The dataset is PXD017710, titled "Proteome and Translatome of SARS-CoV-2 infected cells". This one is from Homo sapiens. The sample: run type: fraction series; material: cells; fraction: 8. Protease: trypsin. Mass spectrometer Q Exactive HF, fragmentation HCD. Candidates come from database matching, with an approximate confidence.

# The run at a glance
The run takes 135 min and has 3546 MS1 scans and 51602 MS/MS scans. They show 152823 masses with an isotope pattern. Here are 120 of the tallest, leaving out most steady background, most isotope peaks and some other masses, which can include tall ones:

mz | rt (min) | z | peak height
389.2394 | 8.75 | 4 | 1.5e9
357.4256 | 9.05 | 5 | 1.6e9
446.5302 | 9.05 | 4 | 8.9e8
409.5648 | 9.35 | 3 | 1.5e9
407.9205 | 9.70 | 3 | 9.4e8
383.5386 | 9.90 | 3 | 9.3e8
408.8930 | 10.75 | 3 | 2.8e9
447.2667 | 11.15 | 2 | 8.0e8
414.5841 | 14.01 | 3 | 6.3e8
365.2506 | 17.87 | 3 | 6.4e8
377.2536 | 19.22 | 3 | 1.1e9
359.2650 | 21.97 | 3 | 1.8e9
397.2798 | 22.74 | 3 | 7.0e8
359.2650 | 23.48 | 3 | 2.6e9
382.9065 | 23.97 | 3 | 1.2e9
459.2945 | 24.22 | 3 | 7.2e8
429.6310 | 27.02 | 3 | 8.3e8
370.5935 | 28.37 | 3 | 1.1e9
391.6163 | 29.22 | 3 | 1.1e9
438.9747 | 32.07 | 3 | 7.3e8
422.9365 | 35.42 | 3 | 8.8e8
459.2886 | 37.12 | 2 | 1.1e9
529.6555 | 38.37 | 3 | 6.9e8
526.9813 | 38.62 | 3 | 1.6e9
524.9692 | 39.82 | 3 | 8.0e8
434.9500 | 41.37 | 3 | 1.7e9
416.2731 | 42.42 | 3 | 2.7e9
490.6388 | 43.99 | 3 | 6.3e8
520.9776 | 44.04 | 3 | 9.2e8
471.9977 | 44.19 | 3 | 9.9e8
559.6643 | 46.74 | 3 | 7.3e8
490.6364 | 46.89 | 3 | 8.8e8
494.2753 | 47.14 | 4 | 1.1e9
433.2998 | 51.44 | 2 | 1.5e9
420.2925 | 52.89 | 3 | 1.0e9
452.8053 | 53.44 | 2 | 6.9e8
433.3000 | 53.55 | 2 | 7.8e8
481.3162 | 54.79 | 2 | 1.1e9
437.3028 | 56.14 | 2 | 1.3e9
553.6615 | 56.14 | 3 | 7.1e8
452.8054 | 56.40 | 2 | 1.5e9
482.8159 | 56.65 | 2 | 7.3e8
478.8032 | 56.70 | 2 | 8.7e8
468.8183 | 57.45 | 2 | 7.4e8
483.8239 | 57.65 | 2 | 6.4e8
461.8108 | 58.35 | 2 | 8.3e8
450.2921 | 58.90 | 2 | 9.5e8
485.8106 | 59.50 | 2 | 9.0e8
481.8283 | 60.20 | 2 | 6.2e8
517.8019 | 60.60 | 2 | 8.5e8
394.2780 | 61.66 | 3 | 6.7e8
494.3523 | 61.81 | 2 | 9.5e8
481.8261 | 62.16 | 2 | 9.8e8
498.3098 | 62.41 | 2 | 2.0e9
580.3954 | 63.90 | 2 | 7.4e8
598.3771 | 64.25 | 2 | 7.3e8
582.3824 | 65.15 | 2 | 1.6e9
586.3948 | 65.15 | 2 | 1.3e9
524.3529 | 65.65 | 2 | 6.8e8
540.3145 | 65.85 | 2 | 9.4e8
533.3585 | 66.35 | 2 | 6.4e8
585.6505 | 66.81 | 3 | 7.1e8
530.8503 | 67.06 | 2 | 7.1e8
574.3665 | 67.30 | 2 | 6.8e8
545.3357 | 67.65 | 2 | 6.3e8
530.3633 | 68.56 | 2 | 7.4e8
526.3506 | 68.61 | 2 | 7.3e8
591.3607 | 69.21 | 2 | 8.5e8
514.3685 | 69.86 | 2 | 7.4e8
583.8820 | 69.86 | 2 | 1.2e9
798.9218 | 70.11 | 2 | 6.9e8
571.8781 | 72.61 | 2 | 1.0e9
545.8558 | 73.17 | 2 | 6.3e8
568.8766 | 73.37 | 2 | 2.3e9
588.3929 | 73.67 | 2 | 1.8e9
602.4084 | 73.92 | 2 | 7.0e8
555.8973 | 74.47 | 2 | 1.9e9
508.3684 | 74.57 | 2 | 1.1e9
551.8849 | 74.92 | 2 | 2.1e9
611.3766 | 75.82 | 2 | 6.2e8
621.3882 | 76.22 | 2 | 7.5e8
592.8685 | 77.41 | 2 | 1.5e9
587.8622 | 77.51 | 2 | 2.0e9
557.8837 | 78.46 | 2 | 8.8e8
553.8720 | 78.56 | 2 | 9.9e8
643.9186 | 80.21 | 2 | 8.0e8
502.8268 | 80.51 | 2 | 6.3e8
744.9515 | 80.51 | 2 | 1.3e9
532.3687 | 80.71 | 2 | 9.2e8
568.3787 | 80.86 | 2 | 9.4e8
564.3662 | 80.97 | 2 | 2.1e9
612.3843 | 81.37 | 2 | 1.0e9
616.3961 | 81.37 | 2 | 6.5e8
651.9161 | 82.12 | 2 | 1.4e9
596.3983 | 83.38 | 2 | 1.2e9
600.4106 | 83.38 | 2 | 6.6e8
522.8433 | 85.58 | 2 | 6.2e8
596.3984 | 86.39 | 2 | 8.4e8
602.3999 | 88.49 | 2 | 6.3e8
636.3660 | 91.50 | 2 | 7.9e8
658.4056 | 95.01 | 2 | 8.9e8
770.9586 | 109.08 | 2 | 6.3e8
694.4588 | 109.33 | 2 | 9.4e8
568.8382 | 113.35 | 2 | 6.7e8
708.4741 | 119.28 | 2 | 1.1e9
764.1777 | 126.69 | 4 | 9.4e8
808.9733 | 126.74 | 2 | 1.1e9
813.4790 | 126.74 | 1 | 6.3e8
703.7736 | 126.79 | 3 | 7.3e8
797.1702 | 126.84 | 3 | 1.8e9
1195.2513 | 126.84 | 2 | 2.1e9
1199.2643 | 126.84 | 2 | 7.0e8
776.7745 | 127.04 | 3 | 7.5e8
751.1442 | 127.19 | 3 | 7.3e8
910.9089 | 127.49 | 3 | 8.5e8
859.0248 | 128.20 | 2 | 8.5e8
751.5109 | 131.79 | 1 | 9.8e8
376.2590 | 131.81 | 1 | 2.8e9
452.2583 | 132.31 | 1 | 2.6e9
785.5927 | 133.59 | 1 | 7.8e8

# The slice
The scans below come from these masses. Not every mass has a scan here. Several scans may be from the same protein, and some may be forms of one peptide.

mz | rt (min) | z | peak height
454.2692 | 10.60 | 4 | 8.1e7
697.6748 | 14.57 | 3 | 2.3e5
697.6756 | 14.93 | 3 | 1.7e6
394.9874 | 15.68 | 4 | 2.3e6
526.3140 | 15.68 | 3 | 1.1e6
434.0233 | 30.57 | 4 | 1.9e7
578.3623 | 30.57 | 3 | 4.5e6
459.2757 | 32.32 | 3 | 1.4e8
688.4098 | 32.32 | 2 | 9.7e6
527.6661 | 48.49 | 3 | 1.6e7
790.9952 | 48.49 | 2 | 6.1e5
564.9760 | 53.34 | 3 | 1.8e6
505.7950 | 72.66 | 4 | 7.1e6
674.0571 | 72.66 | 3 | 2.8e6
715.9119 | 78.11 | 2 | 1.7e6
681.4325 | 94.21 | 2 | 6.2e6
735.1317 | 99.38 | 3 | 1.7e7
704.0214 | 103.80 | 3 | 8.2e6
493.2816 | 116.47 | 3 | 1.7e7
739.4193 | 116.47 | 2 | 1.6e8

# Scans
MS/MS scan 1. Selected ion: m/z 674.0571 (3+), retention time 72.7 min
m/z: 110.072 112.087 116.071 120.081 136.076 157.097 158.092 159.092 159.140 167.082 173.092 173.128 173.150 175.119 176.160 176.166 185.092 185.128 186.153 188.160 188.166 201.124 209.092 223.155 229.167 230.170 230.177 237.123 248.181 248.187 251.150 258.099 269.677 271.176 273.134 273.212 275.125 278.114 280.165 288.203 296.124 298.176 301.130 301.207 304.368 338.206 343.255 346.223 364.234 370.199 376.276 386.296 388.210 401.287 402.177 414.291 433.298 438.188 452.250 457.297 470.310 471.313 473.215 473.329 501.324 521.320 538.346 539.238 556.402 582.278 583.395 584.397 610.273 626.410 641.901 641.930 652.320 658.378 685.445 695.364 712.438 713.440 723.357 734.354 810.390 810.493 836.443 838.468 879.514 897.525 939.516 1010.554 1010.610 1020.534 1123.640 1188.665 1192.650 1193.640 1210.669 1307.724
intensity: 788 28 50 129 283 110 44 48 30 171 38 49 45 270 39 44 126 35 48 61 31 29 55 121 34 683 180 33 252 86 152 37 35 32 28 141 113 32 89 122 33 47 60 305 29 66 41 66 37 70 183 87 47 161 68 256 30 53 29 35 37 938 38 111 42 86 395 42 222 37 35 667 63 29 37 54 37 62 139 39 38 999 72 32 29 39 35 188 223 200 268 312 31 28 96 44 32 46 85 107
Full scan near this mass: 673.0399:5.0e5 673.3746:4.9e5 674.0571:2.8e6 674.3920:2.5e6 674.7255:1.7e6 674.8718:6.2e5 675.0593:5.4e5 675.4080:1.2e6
Possible identities:
#1 [+229.1629]-AIGIEPSLATYHHIIR, probability 0.99
Fragment annotation:
- immonium H, 110.072
- immonium R-NH3, 112.087
- immonium Y, 136.076
- int(PS-CO), 157.097
- y1-NH3, 158.092
- int(PS-H2O), 167.082
- int(AT), 173.092
- int(SL-CO), 173.128
- y1, 175.119
- int(PS), 185.092
- int(LA), 185.128
- int(SL), 201.124
- int(HI-CO), 223.155
- whole tag, 230.170
- int(HI), 251.150
- y4++, 269.677
- y2-NH3, 271.176
- int(YH-CO), 273.134
- a1, 273.212
- int(HH), 275.125
- int(PSL-H2O), 280.165
- y2, 288.203
- int(PSL), 298.176
- int(YH), 301.130
- b1, 301.207
- y5++, 338.206
- int(HII), 364.234
- a2, 386.296
- int(HHI), 388.210
- y3, 401.287
- int(TYH), 402.177
- b2, 414.291
- int(YHH), 438.188
- b3, 471.313
- int(ATYH), 473.215
- y4-NH3, 521.320
- y4, 538.346
- int(TYHH), 539.238
- a4, 556.402
- b4, 584.397
- y5-NH3, 658.378
- a5, 685.445
- b5, 713.440
- b6, 810.493
- y6, 838.468
- b7-H2O, 879.514
- b7, 897.525
- y7, 939.516
- y8, 1010.554
- b8, 1010.610
- y9, 1123.640
- y10-H2O, 1192.650
- y10-NH3, 1193.640
- y10, 1210.669
- y11, 1307.724

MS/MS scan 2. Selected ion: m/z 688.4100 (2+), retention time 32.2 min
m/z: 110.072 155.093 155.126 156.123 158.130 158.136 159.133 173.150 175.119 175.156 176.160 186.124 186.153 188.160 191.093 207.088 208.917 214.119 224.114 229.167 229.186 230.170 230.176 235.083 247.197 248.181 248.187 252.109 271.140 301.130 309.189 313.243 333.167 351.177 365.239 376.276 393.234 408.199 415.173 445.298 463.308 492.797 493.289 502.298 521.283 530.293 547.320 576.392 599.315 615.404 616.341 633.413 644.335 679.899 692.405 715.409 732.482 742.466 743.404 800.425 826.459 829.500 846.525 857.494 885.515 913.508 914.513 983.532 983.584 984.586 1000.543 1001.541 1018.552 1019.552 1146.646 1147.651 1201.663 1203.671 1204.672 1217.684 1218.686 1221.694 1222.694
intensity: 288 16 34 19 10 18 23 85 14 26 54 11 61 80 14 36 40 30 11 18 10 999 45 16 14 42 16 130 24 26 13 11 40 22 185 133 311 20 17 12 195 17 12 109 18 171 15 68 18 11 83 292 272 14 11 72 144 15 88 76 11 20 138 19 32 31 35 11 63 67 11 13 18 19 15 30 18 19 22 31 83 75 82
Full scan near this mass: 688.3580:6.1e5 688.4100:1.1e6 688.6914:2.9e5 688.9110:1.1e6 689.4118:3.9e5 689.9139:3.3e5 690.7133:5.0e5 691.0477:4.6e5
Possible identities:
#1 [+229.1629]-YHNVGLSK[+229.1629], probability 0.99
Fragment annotation:
- immonium H, 110.072
- int(NV-CO), 186.124
- int(NV), 214.119
- int(HN-CO), 224.114
- whole tag, 230.170
- int(HN), 252.109
- int(NVG), 271.140
- int(HNV), 351.177
- a1, 365.239
- y1, 376.276
- b1, 393.234
- int(HNVG), 408.199
- y2-H2O, 445.298
- y2, 463.308
- a2, 502.298
- b2, 530.293
- y3, 576.392
- y4-H2O, 615.404
- a3, 616.341
- y4, 633.413
- b3, 644.335
- precursor-NH3++, 679.899
- a4, 715.409
- y5, 732.482
- b4, 743.404
- b5, 800.425
- y6-NH3, 829.500
- y6, 846.525
- a6, 885.515
- b6, 913.508
- b6 M+1, 914.513
- y7, 983.584
- y7 M+1, 984.586
- b7, 1000.543
- b7 M+1, 1001.541

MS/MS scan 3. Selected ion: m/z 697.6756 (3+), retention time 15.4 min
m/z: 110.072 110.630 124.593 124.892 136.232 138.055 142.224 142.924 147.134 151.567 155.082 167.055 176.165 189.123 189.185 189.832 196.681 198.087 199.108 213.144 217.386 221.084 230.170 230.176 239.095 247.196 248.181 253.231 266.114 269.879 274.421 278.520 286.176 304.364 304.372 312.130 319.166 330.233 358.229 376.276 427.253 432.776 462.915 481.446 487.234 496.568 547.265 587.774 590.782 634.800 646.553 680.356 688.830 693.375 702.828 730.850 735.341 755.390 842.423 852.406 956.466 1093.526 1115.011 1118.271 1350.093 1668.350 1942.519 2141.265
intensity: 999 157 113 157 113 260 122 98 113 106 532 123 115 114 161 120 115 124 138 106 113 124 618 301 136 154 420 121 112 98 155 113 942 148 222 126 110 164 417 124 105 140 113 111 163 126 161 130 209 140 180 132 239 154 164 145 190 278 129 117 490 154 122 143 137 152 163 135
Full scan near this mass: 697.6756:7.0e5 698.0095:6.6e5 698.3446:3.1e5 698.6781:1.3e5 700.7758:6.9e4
Possible identities:
#1 [+229.1629]-QS[-18.0106]QEASNHSSHTAQTPGI, probability 0.85
Fragment annotation:
- immonium H, 110.072
- y2, 189.123
- whole tag, 230.170
- y3, 286.176
- int(HSS), 312.130
- a1, 330.233
- b1, 358.229
- b2, 427.253
- b8++, 547.265
- b9++, 590.782
- b11++, 702.828
- b5, 755.390
- b6, 842.423
- b7, 956.466
- b8, 1093.526

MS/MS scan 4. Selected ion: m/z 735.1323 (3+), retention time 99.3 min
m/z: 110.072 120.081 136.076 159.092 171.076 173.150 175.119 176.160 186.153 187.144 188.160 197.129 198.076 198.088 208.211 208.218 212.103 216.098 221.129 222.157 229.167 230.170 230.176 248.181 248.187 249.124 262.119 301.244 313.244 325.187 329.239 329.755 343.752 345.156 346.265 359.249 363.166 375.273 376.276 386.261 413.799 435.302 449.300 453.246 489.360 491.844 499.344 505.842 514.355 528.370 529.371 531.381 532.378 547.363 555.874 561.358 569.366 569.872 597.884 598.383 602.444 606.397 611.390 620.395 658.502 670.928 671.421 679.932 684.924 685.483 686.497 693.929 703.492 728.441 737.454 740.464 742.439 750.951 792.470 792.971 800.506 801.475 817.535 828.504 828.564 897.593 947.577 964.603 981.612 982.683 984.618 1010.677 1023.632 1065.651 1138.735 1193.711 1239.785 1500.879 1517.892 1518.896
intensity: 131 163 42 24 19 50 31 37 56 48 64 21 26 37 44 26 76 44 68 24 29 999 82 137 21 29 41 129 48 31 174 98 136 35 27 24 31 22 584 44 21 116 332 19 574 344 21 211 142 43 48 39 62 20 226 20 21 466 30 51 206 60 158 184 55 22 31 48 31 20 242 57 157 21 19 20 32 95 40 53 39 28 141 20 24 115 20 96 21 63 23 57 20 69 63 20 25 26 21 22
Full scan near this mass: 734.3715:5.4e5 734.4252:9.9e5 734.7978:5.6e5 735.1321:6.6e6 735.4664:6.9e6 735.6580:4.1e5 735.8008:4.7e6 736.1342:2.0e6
Possible identities:
#1 [+229.1629]-VK[+229.1629]PNLQTFNTILK[+229.1629], probability 0.99
Fragment annotation:
- immonium F, 120.081
- int(NT-H2O), 198.088
- int(PN), 212.103
- int(NT), 216.098
- int(TF-CO), 221.129
- whole tag, 230.170
- int(TF), 249.124
- int(FN), 262.119
- a1, 301.244
- int(PNL), 325.187
- b1, 329.239
- b2++, 343.752
- int(TFN-H2O), 345.156
- y1-NH3, 359.249
- int(TFN), 363.166
- y1, 376.276
- b4++, 449.300
- int(PNLQ), 453.246
- y2, 489.360
- b5++, 505.842
- b6-NH3++, 561.358
- b6++, 569.872
- y3, 602.444
- b7-H2O++, 611.390
- b7++, 620.395
- a2, 658.502
- b8-H2O++, 684.924
- y4-H2O, 685.483
- b2, 686.497
- b8++, 693.929
- y4, 703.492
- b9-NH3++, 742.439
- b9++, 750.951
- b10-H2O++, 792.470
- b10-H2O++ M+1, 792.971
- y5-NH3, 800.506
- b10++, 801.475
- y5, 817.535
- b4, 897.593
- y6-NH3, 947.577
- y6, 964.603
- a5, 982.683
- b5, 1010.677
- y7, 1065.651
- b6, 1138.735
- y8, 1193.711
- b7, 1239.785
- y11, 1517.892
- y11 M+1, 1518.896

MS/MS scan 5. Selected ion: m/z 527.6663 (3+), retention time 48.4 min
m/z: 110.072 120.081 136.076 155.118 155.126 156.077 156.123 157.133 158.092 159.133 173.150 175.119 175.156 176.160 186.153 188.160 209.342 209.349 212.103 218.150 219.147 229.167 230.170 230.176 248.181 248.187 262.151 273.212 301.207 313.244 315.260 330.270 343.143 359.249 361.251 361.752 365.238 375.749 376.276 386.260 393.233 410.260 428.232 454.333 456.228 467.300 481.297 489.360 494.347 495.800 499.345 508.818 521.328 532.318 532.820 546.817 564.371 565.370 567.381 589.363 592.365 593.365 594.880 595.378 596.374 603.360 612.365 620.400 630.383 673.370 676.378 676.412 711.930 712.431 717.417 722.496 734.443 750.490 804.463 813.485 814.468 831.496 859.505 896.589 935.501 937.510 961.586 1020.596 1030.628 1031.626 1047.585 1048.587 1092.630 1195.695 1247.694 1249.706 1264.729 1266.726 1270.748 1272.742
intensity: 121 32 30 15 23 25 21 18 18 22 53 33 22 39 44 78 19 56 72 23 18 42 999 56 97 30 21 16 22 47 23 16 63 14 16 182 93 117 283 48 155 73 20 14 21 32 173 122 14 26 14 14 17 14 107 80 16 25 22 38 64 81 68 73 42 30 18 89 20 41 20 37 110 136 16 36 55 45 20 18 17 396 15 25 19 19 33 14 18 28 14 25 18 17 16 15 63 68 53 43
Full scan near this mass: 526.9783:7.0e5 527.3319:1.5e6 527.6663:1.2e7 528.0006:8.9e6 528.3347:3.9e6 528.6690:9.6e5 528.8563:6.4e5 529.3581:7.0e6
Possible identities:
#1 [+229.1629]-YK[+229.1629]PNMIK[+229.1629], probability 0.99
Fragment annotation:
- immonium Y, 136.076
- whole tag, 230.170
- int(PNM), 343.143
- y1-NH3, 359.249
- a1, 365.238
- b2++, 375.749
- y1, 376.276
- b1, 393.233
- int(PNMI), 456.228
- b4++, 481.297
- y2, 489.360
- b5++, 546.817
- y6++, 594.880
- y6++ M+1, 595.378
- b6++, 603.360
- y3, 620.400
- y4-NH3, 717.417
- a2, 722.496
- y4, 734.443
- b2, 750.490
- y5-NH3, 814.468
- y5, 831.496
- b4, 961.586
- b5, 1092.630

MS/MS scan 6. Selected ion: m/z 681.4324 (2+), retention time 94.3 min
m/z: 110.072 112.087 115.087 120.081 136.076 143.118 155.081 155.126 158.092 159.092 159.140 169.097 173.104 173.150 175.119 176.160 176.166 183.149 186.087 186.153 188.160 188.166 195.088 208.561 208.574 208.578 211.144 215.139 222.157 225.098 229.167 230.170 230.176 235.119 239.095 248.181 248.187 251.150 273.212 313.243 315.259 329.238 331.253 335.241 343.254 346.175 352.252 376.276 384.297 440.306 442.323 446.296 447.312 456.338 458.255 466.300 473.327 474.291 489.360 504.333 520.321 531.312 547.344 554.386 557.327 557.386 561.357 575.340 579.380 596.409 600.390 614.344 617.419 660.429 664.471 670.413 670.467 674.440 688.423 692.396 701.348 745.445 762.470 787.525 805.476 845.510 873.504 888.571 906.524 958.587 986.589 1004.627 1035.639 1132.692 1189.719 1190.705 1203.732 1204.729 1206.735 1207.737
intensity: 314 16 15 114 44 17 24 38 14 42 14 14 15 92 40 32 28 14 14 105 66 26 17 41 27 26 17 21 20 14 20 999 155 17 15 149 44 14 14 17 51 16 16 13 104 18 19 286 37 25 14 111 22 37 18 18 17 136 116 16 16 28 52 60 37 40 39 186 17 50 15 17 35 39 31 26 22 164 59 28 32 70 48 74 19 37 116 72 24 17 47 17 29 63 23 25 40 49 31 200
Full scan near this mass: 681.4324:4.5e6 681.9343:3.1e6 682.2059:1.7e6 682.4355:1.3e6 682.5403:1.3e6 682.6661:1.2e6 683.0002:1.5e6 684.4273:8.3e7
Possible identities:
#1 [+229.1629]-LITLMGQK[+229.1629], probability 0.90
Fragment annotation:
- whole tag, 230.170
- a1, 315.259
- b1, 343.254
- y1, 376.276
- b2, 456.338
- y2, 504.333
- b3, 557.386
- y3, 561.357
- b4, 670.467
- y4, 692.396
- y5, 805.476
- y6, 906.524
- b7, 986.589
Probably co-isolated: [+229.1629]-PFTLGQLK[+229.1629] (2+, m/z 681.43): b2 474.291, y2 489.360, b3 575.340, y3 617.419, y4 674.440, b4 688.423, b5 745.445, y5 787.525, b6 873.504, y6 888.571, y7 1035.639

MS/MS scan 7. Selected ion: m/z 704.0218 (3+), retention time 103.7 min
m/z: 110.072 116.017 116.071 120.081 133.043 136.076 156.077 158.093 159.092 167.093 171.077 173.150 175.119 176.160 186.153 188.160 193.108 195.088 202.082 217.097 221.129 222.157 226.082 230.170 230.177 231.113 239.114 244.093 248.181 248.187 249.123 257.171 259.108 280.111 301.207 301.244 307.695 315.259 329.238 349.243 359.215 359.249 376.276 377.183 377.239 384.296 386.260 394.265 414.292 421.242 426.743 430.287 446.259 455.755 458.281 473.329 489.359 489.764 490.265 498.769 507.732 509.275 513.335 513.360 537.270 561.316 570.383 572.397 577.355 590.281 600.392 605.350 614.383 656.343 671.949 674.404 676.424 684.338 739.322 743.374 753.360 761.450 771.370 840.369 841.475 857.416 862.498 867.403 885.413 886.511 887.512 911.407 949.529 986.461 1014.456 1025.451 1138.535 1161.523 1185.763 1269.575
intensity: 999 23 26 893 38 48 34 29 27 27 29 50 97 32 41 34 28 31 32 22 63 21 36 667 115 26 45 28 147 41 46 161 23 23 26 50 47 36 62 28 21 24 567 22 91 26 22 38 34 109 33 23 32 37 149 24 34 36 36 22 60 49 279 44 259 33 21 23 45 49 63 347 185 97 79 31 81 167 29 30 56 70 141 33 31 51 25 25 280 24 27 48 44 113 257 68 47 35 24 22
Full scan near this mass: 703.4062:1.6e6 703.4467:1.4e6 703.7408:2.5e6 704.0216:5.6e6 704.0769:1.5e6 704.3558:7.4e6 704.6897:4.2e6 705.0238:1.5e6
Possible identities:
#1 [+229.1629]-FC[+57.0215]FSNEFSTFTHK[+229.1629], probability 0.99
Fragment annotation:
- immonium H, 110.072
- immonium F, 120.081
- immonium C(cam), 133.043
- int(SN), 202.082
- int(TF-CO), 221.129
- int(NE-H2O), 226.082
- whole tag, 230.170
- int(TF-H2O), 231.113
- int(TH), 239.114
- int(NE), 244.093
- int(TF), 249.123
- y2++, 257.171
- y3++, 307.695
- a1, 349.243
- y1-NH3, 359.249
- y1, 376.276
- b1, 377.239
- a2, 509.275
- y2, 513.335
- b2, 537.270
- y3, 614.383
- a3, 656.343
- b3, 684.338
- a4, 743.374
- b4-H2O, 753.360
- y4, 761.450
- b4, 771.370
- a5, 857.416
- y5, 862.498
- b5, 885.413
- y6, 949.529
- a6, 986.461
- b6, 1014.456
- b7, 1161.523

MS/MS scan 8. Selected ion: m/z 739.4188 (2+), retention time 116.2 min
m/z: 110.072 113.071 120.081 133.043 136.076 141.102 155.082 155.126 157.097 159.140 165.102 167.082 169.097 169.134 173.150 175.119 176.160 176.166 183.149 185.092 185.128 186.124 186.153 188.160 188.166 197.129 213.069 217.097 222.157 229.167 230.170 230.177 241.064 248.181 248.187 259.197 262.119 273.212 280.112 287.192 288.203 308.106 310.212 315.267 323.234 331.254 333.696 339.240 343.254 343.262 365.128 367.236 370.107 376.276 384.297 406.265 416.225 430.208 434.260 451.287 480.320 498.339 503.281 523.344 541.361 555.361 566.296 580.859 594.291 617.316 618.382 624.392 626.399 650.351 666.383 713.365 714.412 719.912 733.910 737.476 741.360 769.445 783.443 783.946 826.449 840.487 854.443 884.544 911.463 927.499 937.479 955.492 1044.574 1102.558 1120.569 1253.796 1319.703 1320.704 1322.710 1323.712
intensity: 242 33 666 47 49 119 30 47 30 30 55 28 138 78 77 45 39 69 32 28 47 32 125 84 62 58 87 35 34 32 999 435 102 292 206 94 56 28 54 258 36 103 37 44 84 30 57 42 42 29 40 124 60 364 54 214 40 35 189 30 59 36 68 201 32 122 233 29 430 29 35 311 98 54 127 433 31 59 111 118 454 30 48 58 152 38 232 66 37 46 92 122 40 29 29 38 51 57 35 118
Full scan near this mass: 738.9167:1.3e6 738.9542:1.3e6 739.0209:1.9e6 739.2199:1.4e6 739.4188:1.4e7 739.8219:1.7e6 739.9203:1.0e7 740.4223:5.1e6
Possible identities:
#1 [+229.1629]-GFC[+57.0215]FITFK[+229.1629], probability 0.99
Fragment annotation:
- immonium F, 120.081
- immonium C(cam), 133.043
- whole tag, 230.170
- a1, 259.197
- b1, 287.192
- y1, 376.276
- a2, 406.265
- b2, 434.260
- y2, 523.344
- a3, 566.296
- b3, 594.291
- y3, 624.392
- a4, 713.365
- y4, 737.476
- b4, 741.360
- a5, 826.449
- b5, 854.443
- y5, 884.544
- a6, 927.499
- b6-H2O, 937.479
- b6, 955.492
- y6, 1044.574
- b7, 1102.558

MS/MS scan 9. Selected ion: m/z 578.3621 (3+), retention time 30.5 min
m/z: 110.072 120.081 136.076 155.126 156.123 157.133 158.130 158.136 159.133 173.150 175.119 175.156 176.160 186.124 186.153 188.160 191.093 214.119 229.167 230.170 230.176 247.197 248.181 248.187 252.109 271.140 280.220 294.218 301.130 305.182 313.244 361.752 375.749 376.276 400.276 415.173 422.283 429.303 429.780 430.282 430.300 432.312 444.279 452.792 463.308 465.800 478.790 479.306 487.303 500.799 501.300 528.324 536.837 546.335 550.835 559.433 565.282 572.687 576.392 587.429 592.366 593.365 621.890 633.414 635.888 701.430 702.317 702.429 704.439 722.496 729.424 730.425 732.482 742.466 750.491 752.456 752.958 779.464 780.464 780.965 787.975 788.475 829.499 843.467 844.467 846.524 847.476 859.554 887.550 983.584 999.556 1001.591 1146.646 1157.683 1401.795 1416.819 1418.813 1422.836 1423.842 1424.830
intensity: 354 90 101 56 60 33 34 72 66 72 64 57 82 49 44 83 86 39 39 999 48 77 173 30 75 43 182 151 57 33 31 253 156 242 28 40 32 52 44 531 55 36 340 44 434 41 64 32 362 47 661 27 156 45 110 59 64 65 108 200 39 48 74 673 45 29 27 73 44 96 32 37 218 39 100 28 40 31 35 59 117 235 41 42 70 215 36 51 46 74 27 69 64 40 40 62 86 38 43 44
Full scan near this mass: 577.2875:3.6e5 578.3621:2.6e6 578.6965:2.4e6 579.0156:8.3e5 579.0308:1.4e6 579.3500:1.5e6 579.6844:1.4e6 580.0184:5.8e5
Relative to scan 2, the neutral mass is about 357.26 Da heavier. Recurring here: scan 2's y1, y2, y3, y4, y5, y6 and y7. Shifted by that mass: that scan's b1 to 750.491 (b2 here), b2 to 887.550 (b3 here), b3 to 1001.591 (b4 here), b5 to 1157.683 (b6 here).
Possible identities:
#1 [+229.1629]-K[+229.1629]YHNVGLSK[+229.1629], probability 0.99
Fragment annotation:
- immonium H, 110.072
- immonium Y, 136.076
- int(NV-CO), 186.124
- int(NV), 214.119
- whole tag, 230.170
- int(HN), 252.109
- int(NVG), 271.140
- b1++, 294.218
- int(YH), 301.130
- b2++, 375.749
- y1, 376.276
- int(YHN), 415.173
- b3++, 444.279
- y2, 463.308
- b4++, 501.300
- b5++, 550.835
- a1, 559.433
- precursor-NH3+++, 572.687
- y3, 576.392
- b1, 587.429
- y4, 633.414
- b7++, 635.888
- a2, 722.496
- y5, 732.482
- b2, 750.491
- y6-NH3, 829.499
- y6, 846.524
- a3, 859.554
- b3, 887.550
- y7, 983.584
- b4, 1001.591
- y8, 1146.646
- b6, 1157.683

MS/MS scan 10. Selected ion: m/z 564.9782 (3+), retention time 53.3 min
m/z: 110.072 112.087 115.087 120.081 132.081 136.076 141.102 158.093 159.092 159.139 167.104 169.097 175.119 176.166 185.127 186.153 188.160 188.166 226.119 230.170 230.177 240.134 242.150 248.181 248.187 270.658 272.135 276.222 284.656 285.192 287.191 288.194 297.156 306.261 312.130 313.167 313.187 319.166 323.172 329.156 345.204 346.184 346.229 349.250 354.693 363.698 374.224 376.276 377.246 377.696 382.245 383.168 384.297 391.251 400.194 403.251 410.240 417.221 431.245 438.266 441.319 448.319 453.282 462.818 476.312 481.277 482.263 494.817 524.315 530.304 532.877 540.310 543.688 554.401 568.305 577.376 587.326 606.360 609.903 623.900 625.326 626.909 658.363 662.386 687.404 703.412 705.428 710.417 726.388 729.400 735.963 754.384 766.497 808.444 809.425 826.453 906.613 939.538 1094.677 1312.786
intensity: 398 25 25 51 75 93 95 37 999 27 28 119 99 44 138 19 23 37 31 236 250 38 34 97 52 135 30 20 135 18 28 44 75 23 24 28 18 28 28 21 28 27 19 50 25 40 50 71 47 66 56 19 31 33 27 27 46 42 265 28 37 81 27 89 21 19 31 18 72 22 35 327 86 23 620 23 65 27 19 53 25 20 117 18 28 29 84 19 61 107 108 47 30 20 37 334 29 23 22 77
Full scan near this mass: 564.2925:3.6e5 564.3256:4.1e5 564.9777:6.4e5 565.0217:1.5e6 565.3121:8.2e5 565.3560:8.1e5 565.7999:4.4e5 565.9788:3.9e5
Possible identities:
#1 [+229.1629]-GSGHWLPAAGLAGNR, probability 0.99
Fragment annotation:
- immonium H, 110.072
- immonium R-NH3, 112.087
- int(PA-CO), 141.102
- y1-NH3, 158.093
- immonium W, 159.092
- int(PA), 169.097
- y1, 175.119
- int(LA), 185.127
- whole tag, 230.170
- int(PAA), 240.134
- int(AGL), 242.150
- y2-NH3, 272.135
- b4++, 284.656
- b1, 287.191
- int(PAAG), 297.156
- int(AAGL), 313.187
- y3-NH3, 329.156
- y3, 346.184
- a2, 346.229
- b2, 374.224
- b5++, 377.696
- y4-NH3, 400.194
- a3, 403.251
- int(PAAGL), 410.240
- y4, 417.221
- b3, 431.245
- int(PAAGLA), 481.277
- y5, 530.304
- a4, 540.310
- b4, 568.305
- y6, 587.326
- y7, 658.363
- a5, 726.388
- y8, 729.400
- b5, 754.384
- y9-NH3, 809.425
- y9, 826.453
- y10, 939.538

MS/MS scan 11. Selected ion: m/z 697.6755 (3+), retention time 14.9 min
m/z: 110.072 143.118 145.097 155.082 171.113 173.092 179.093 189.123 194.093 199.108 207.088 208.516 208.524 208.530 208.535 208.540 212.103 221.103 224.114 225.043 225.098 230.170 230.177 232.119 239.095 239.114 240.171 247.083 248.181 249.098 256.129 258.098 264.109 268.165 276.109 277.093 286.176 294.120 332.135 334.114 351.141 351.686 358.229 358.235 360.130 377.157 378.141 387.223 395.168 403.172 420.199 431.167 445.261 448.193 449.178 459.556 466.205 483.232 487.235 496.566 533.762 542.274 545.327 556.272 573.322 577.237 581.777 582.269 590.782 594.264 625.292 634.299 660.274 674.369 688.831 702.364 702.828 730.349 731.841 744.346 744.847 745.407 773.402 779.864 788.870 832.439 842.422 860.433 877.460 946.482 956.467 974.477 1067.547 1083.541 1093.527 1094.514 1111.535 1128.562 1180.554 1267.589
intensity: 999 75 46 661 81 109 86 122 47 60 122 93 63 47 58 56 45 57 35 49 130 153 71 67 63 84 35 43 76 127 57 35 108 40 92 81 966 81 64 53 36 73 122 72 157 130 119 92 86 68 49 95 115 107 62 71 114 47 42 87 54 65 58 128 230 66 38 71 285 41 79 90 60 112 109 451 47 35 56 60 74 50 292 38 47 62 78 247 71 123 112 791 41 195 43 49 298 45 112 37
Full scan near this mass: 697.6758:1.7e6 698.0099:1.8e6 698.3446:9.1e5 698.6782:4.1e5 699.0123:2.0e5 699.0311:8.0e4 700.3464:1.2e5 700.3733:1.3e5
Possible identities: no peptide assigned

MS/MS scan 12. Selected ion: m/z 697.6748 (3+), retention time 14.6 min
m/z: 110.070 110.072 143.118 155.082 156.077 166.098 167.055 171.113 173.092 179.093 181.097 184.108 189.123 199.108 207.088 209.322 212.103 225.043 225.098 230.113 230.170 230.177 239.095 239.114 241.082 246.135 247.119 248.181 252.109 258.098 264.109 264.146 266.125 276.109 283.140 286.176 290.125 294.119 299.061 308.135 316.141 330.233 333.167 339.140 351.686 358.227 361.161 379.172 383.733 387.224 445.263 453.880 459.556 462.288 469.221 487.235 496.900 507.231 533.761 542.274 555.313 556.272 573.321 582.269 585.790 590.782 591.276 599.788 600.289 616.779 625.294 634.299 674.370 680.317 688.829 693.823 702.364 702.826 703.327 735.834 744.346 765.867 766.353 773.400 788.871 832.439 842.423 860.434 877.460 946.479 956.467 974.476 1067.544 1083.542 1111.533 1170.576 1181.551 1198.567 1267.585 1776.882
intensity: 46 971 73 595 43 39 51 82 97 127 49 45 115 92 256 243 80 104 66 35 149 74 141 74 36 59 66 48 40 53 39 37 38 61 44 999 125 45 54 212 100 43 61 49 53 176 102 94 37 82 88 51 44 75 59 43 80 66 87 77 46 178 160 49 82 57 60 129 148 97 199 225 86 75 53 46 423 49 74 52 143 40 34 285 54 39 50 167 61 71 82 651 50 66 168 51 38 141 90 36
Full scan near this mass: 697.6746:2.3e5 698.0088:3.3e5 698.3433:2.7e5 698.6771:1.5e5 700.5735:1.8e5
Same precursor as scan 3. A modification may sit on another residue here, which would move the fragments between the two sites. The peaks in common include scan 3's b1, b11++, y2 and y3.
Possible identities:
#1 [+229.1629]-QSQEASNHSS[-18.0106]HTAQTPGI, probability 0.85
#2 [+229.1629]-QSQEASNHS[-18.0106]SHTAQTPGI, probability 0.05
Fragment annotation, taking the likeliest candidate:
- immonium H, 110.072
- int(PG), 155.082
- y2-H2O, 171.113
- int(TA), 173.092
- int(S[-18.0106]H-CO), 179.093
- int(TP-H2O), 181.097
- y2, 189.123
- int(TP), 199.108
- int(S[-18.0106]H), 207.088
- int(QT-H2O), 212.103
- int(HS), 225.098
- int(QT), 230.113
- whole tag, 230.170
- int(HT), 239.114
- int(NH), 252.109
- int(HSS[-18.0106]-H2O), 276.109
- y3, 286.176
- int(S[-18.0106]HT-H2O), 290.125
- int(HSS[-18.0106]), 294.119
- int(S[-18.0106]HT), 308.135
- a1, 330.233
- int(SNH), 339.140
- b1, 358.227
- int(S[-18.0106]HTA), 379.172
- y4, 387.224
- b2, 445.263
- b3-H2O, 555.313
- b8++, 556.272
- b3, 573.321
- b9-H2O++, 590.782
- b9-NH3++, 591.276
- b9++, 599.788
- b9++ M+1, 600.289
- b10-H2O++, 625.294
- b10++, 634.299
- a4, 674.370
- b11-H2O++, 693.823
- b4, 702.364
- b11++, 702.826
- b11++ M+1, 703.327
- b12-H2O++, 744.346
- b5, 773.400
- b13++, 788.871
- a6, 832.439
- b6-H2O, 842.423
- b6, 860.434
- a7, 946.479
- b7-H2O, 956.467
- b7, 974.476
- a8, 1083.542
- b8, 1111.533
- a9, 1170.576
- b9-NH3, 1181.551
- b9, 1198.567
- b10, 1267.585

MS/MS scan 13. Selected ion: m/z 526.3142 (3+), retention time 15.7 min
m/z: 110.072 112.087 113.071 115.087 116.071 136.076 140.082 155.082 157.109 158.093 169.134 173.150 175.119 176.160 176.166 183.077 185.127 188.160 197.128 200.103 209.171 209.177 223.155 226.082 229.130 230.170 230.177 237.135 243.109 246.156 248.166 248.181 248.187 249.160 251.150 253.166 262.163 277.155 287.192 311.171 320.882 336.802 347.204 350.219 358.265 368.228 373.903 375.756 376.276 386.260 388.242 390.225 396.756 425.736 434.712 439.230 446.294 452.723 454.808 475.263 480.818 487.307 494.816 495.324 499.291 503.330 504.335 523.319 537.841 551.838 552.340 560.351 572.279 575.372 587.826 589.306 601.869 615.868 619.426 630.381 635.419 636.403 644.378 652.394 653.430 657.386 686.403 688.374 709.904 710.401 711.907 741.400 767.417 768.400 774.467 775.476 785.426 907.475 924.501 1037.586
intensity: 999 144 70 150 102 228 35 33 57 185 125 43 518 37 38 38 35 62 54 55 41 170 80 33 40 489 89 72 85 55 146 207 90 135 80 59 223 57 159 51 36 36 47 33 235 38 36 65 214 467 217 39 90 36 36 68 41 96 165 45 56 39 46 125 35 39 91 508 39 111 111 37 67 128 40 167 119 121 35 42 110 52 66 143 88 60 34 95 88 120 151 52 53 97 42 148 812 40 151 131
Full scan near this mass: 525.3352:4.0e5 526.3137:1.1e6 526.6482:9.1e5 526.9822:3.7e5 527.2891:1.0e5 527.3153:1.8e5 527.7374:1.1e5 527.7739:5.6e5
Possible identities:
#1 [+229.1629]-GVHLRPVNQTAR, probability 0.99
Fragment annotation:
- immonium H, 110.072
- immonium R-NH3, 112.087
- y1-H2O, 157.109
- y1-NH3, 158.093
- int(PV-CO), 169.134
- y1, 175.119
- int(PV), 197.128
- int(HL-CO), 223.155
- y2-NH3, 229.130
- whole tag, 230.170
- int(VH), 237.135
- int(NQ), 243.109
- y2, 246.156
- int(HL), 251.150
- b3++, 262.163
- b1, 287.192
- int(PVN), 311.171
- y3, 347.204
- int(VHL), 350.219
- a2, 358.265
- b2, 386.260
- b5-NH3++, 388.242
- b5++, 396.756
- int(PVNQ), 439.230
- y4, 475.263
- b7++, 494.816
- a3, 495.324
- b3, 523.319
- b8++, 551.838
- b8++ M+1, 552.340
- y5-NH3, 572.279
- y10-NH3++, 587.826
- y5, 589.306
- b9++, 615.868
- b4, 636.403
- b10-H2O++, 657.386
- y6, 688.374
- y7-H2O, 767.417
- y7-NH3, 768.400
- b5-NH3, 775.476
- y7, 785.426
- y8-NH3, 924.501
- y9-NH3, 1037.586

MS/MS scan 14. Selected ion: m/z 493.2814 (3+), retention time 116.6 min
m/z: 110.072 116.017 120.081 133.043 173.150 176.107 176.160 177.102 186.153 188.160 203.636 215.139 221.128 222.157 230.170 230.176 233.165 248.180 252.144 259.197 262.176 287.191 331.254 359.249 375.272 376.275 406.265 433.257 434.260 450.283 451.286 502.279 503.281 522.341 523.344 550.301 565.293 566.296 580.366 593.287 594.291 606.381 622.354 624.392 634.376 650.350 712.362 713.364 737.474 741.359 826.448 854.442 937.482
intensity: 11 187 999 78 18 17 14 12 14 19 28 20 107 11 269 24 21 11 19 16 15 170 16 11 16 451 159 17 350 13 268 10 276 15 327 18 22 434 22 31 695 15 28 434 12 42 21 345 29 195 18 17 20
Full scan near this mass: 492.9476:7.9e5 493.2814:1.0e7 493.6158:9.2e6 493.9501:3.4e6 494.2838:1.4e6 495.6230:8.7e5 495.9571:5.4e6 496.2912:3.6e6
The same neutral mass as scan 8, in a different charge state and at about the same time. Shared peaks include that scan's b2, b3, b4, b5, y1, y2, y3 and y4.
Possible identities:
#1 [+229.1629]-GFC[+57.0215]FITFK[+229.1629], probability 0.99
Fragment annotation:
- immonium F, 120.081
- immonium C(cam), 133.043
- int(IT), 215.139
- whole tag, 230.170
- a1, 259.197
- y2++, 262.176
- b1, 287.191
- y1-NH3, 359.249
- y1, 376.275
- a2, 406.265
- b2, 434.260
- y2, 523.344
- a3, 566.296
- b3, 594.291
- y3-H2O, 606.381
- y3, 624.392
- a4, 713.364
- y4, 737.474
- b4, 741.359
- a5, 826.448
- b5, 854.442
- b6-H2O, 937.482

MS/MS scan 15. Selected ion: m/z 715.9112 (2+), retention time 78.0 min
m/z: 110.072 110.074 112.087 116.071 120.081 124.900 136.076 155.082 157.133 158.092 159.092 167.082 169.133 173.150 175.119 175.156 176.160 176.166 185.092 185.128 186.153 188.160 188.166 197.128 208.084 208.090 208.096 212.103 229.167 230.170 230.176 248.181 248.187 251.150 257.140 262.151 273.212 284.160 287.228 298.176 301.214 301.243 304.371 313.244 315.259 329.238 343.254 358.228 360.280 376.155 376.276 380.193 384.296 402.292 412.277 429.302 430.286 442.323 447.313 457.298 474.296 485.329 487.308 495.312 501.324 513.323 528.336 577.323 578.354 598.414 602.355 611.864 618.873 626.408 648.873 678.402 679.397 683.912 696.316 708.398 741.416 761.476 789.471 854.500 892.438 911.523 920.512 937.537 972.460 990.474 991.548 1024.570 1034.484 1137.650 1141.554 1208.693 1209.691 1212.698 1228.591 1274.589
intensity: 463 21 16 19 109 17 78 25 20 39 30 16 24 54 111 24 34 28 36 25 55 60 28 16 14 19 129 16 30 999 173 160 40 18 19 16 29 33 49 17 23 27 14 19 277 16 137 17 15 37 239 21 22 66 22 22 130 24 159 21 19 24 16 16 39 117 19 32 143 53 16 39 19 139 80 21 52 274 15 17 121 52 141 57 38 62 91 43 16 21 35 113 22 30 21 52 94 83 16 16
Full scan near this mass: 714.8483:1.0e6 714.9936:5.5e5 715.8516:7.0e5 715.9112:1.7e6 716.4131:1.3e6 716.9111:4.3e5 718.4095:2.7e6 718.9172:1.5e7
Possible identities:
#1 [+229.1629]-ISM[+15.9949]LYMAK[+229.1629], probability 0.99
Fragment annotation:
- immonium Y, 136.076
- whole tag, 230.170
- a1, 315.259
- b1, 343.254
- y1, 376.276
- a2, 402.292
- b2-H2O, 412.277
- y2-H2O, 429.302
- b2, 430.286
- y2, 447.313
- b3-CH4SO, 513.323
- b3, 577.323
- y3, 578.354
- b4-CH4SO, 626.408
- precursor-CH4SO++, 683.912
- y4, 741.416
- b5-CH4SO, 789.471
- y5, 854.500
- b6-CH4SO, 920.512
- y6-CH4SO, 937.537
- b7-CH4SO, 991.548
- y7-CH4SO, 1024.570

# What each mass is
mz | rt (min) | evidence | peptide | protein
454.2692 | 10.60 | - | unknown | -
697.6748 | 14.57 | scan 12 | [+229.1629]-QSQEASNHSS[-18.0106]HTAQTPGI (site uncertain) | MRPL17
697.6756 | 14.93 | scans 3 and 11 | [+229.1629]-QS[-18.0106]QEASNHSSHTAQTPGI | MRPL17
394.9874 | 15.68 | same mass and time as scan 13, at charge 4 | [+229.1629]-GVHLRPVNQTAR | SHTN1
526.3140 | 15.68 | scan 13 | [+229.1629]-GVHLRPVNQTAR | SHTN1
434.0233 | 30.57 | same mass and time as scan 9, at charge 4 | [+229.1629]-K[+229.1629]YHNVGLSK[+229.1629] | HNRNPD
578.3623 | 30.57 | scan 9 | [+229.1629]-K[+229.1629]YHNVGLSK[+229.1629] | HNRNPD
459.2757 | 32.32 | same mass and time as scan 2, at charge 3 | [+229.1629]-YHNVGLSK[+229.1629] | HNRNPD
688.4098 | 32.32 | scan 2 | [+229.1629]-YHNVGLSK[+229.1629] | HNRNPD
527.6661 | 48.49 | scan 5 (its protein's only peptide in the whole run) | [+229.1629]-YK[+229.1629]PNMIK[+229.1629] | PRTFDC1 (rests on one peptide)
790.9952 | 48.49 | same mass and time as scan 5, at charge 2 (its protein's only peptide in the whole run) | [+229.1629]-YK[+229.1629]PNMIK[+229.1629] | PRTFDC1 (rests on one peptide)
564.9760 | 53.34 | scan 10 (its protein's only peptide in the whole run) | [+229.1629]-GSGHWLPAAGLAGNR | PRAG1 (rests on one peptide)
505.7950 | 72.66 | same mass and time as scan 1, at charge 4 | [+229.1629]-AIGIEPSLATYHHIIR | PTCD3
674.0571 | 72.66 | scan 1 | [+229.1629]-AIGIEPSLATYHHIIR | PTCD3
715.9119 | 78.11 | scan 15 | [+229.1629]-ISM[+15.9949]LYMAK[+229.1629] | SHTN1
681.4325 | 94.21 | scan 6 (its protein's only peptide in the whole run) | [+229.1629]-LITLMGQK[+229.1629] | TRIM37 (rests on one peptide)
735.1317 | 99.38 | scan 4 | [+229.1629]-VK[+229.1629]PNLQTFNTILK[+229.1629] | PTCD3
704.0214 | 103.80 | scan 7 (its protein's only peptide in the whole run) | [+229.1629]-FC[+57.0215]FSNEFSTFTHK[+229.1629] | TMED7 (or a close relative) (rests on one peptide)
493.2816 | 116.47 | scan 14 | [+229.1629]-GFC[+57.0215]FITFK[+229.1629] | HNRNPD
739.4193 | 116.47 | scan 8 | [+229.1629]-GFC[+57.0215]FITFK[+229.1629] | HNRNPD

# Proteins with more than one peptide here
- Scans 1 and 4: 2 peptides of Small ribosomal subunit protein mS39 (PTCD3, Q96EY7). These scans cover residues 328-340 and 362-377 of its 689 residues.
- Scans 2, 8, 9 and 14: 3 peptides of Heterogeneous nuclear ribonucleoprotein D0 (HNRNPD, Q14103). These scans cover residues 224-231 and 243-251 of its 355 residues.
- Scans 13 and 15: 2 peptides of Shootin-1 (SHTN1, A0MZ66). These scans cover residues 100-107 and 420-431 of its 631 residues.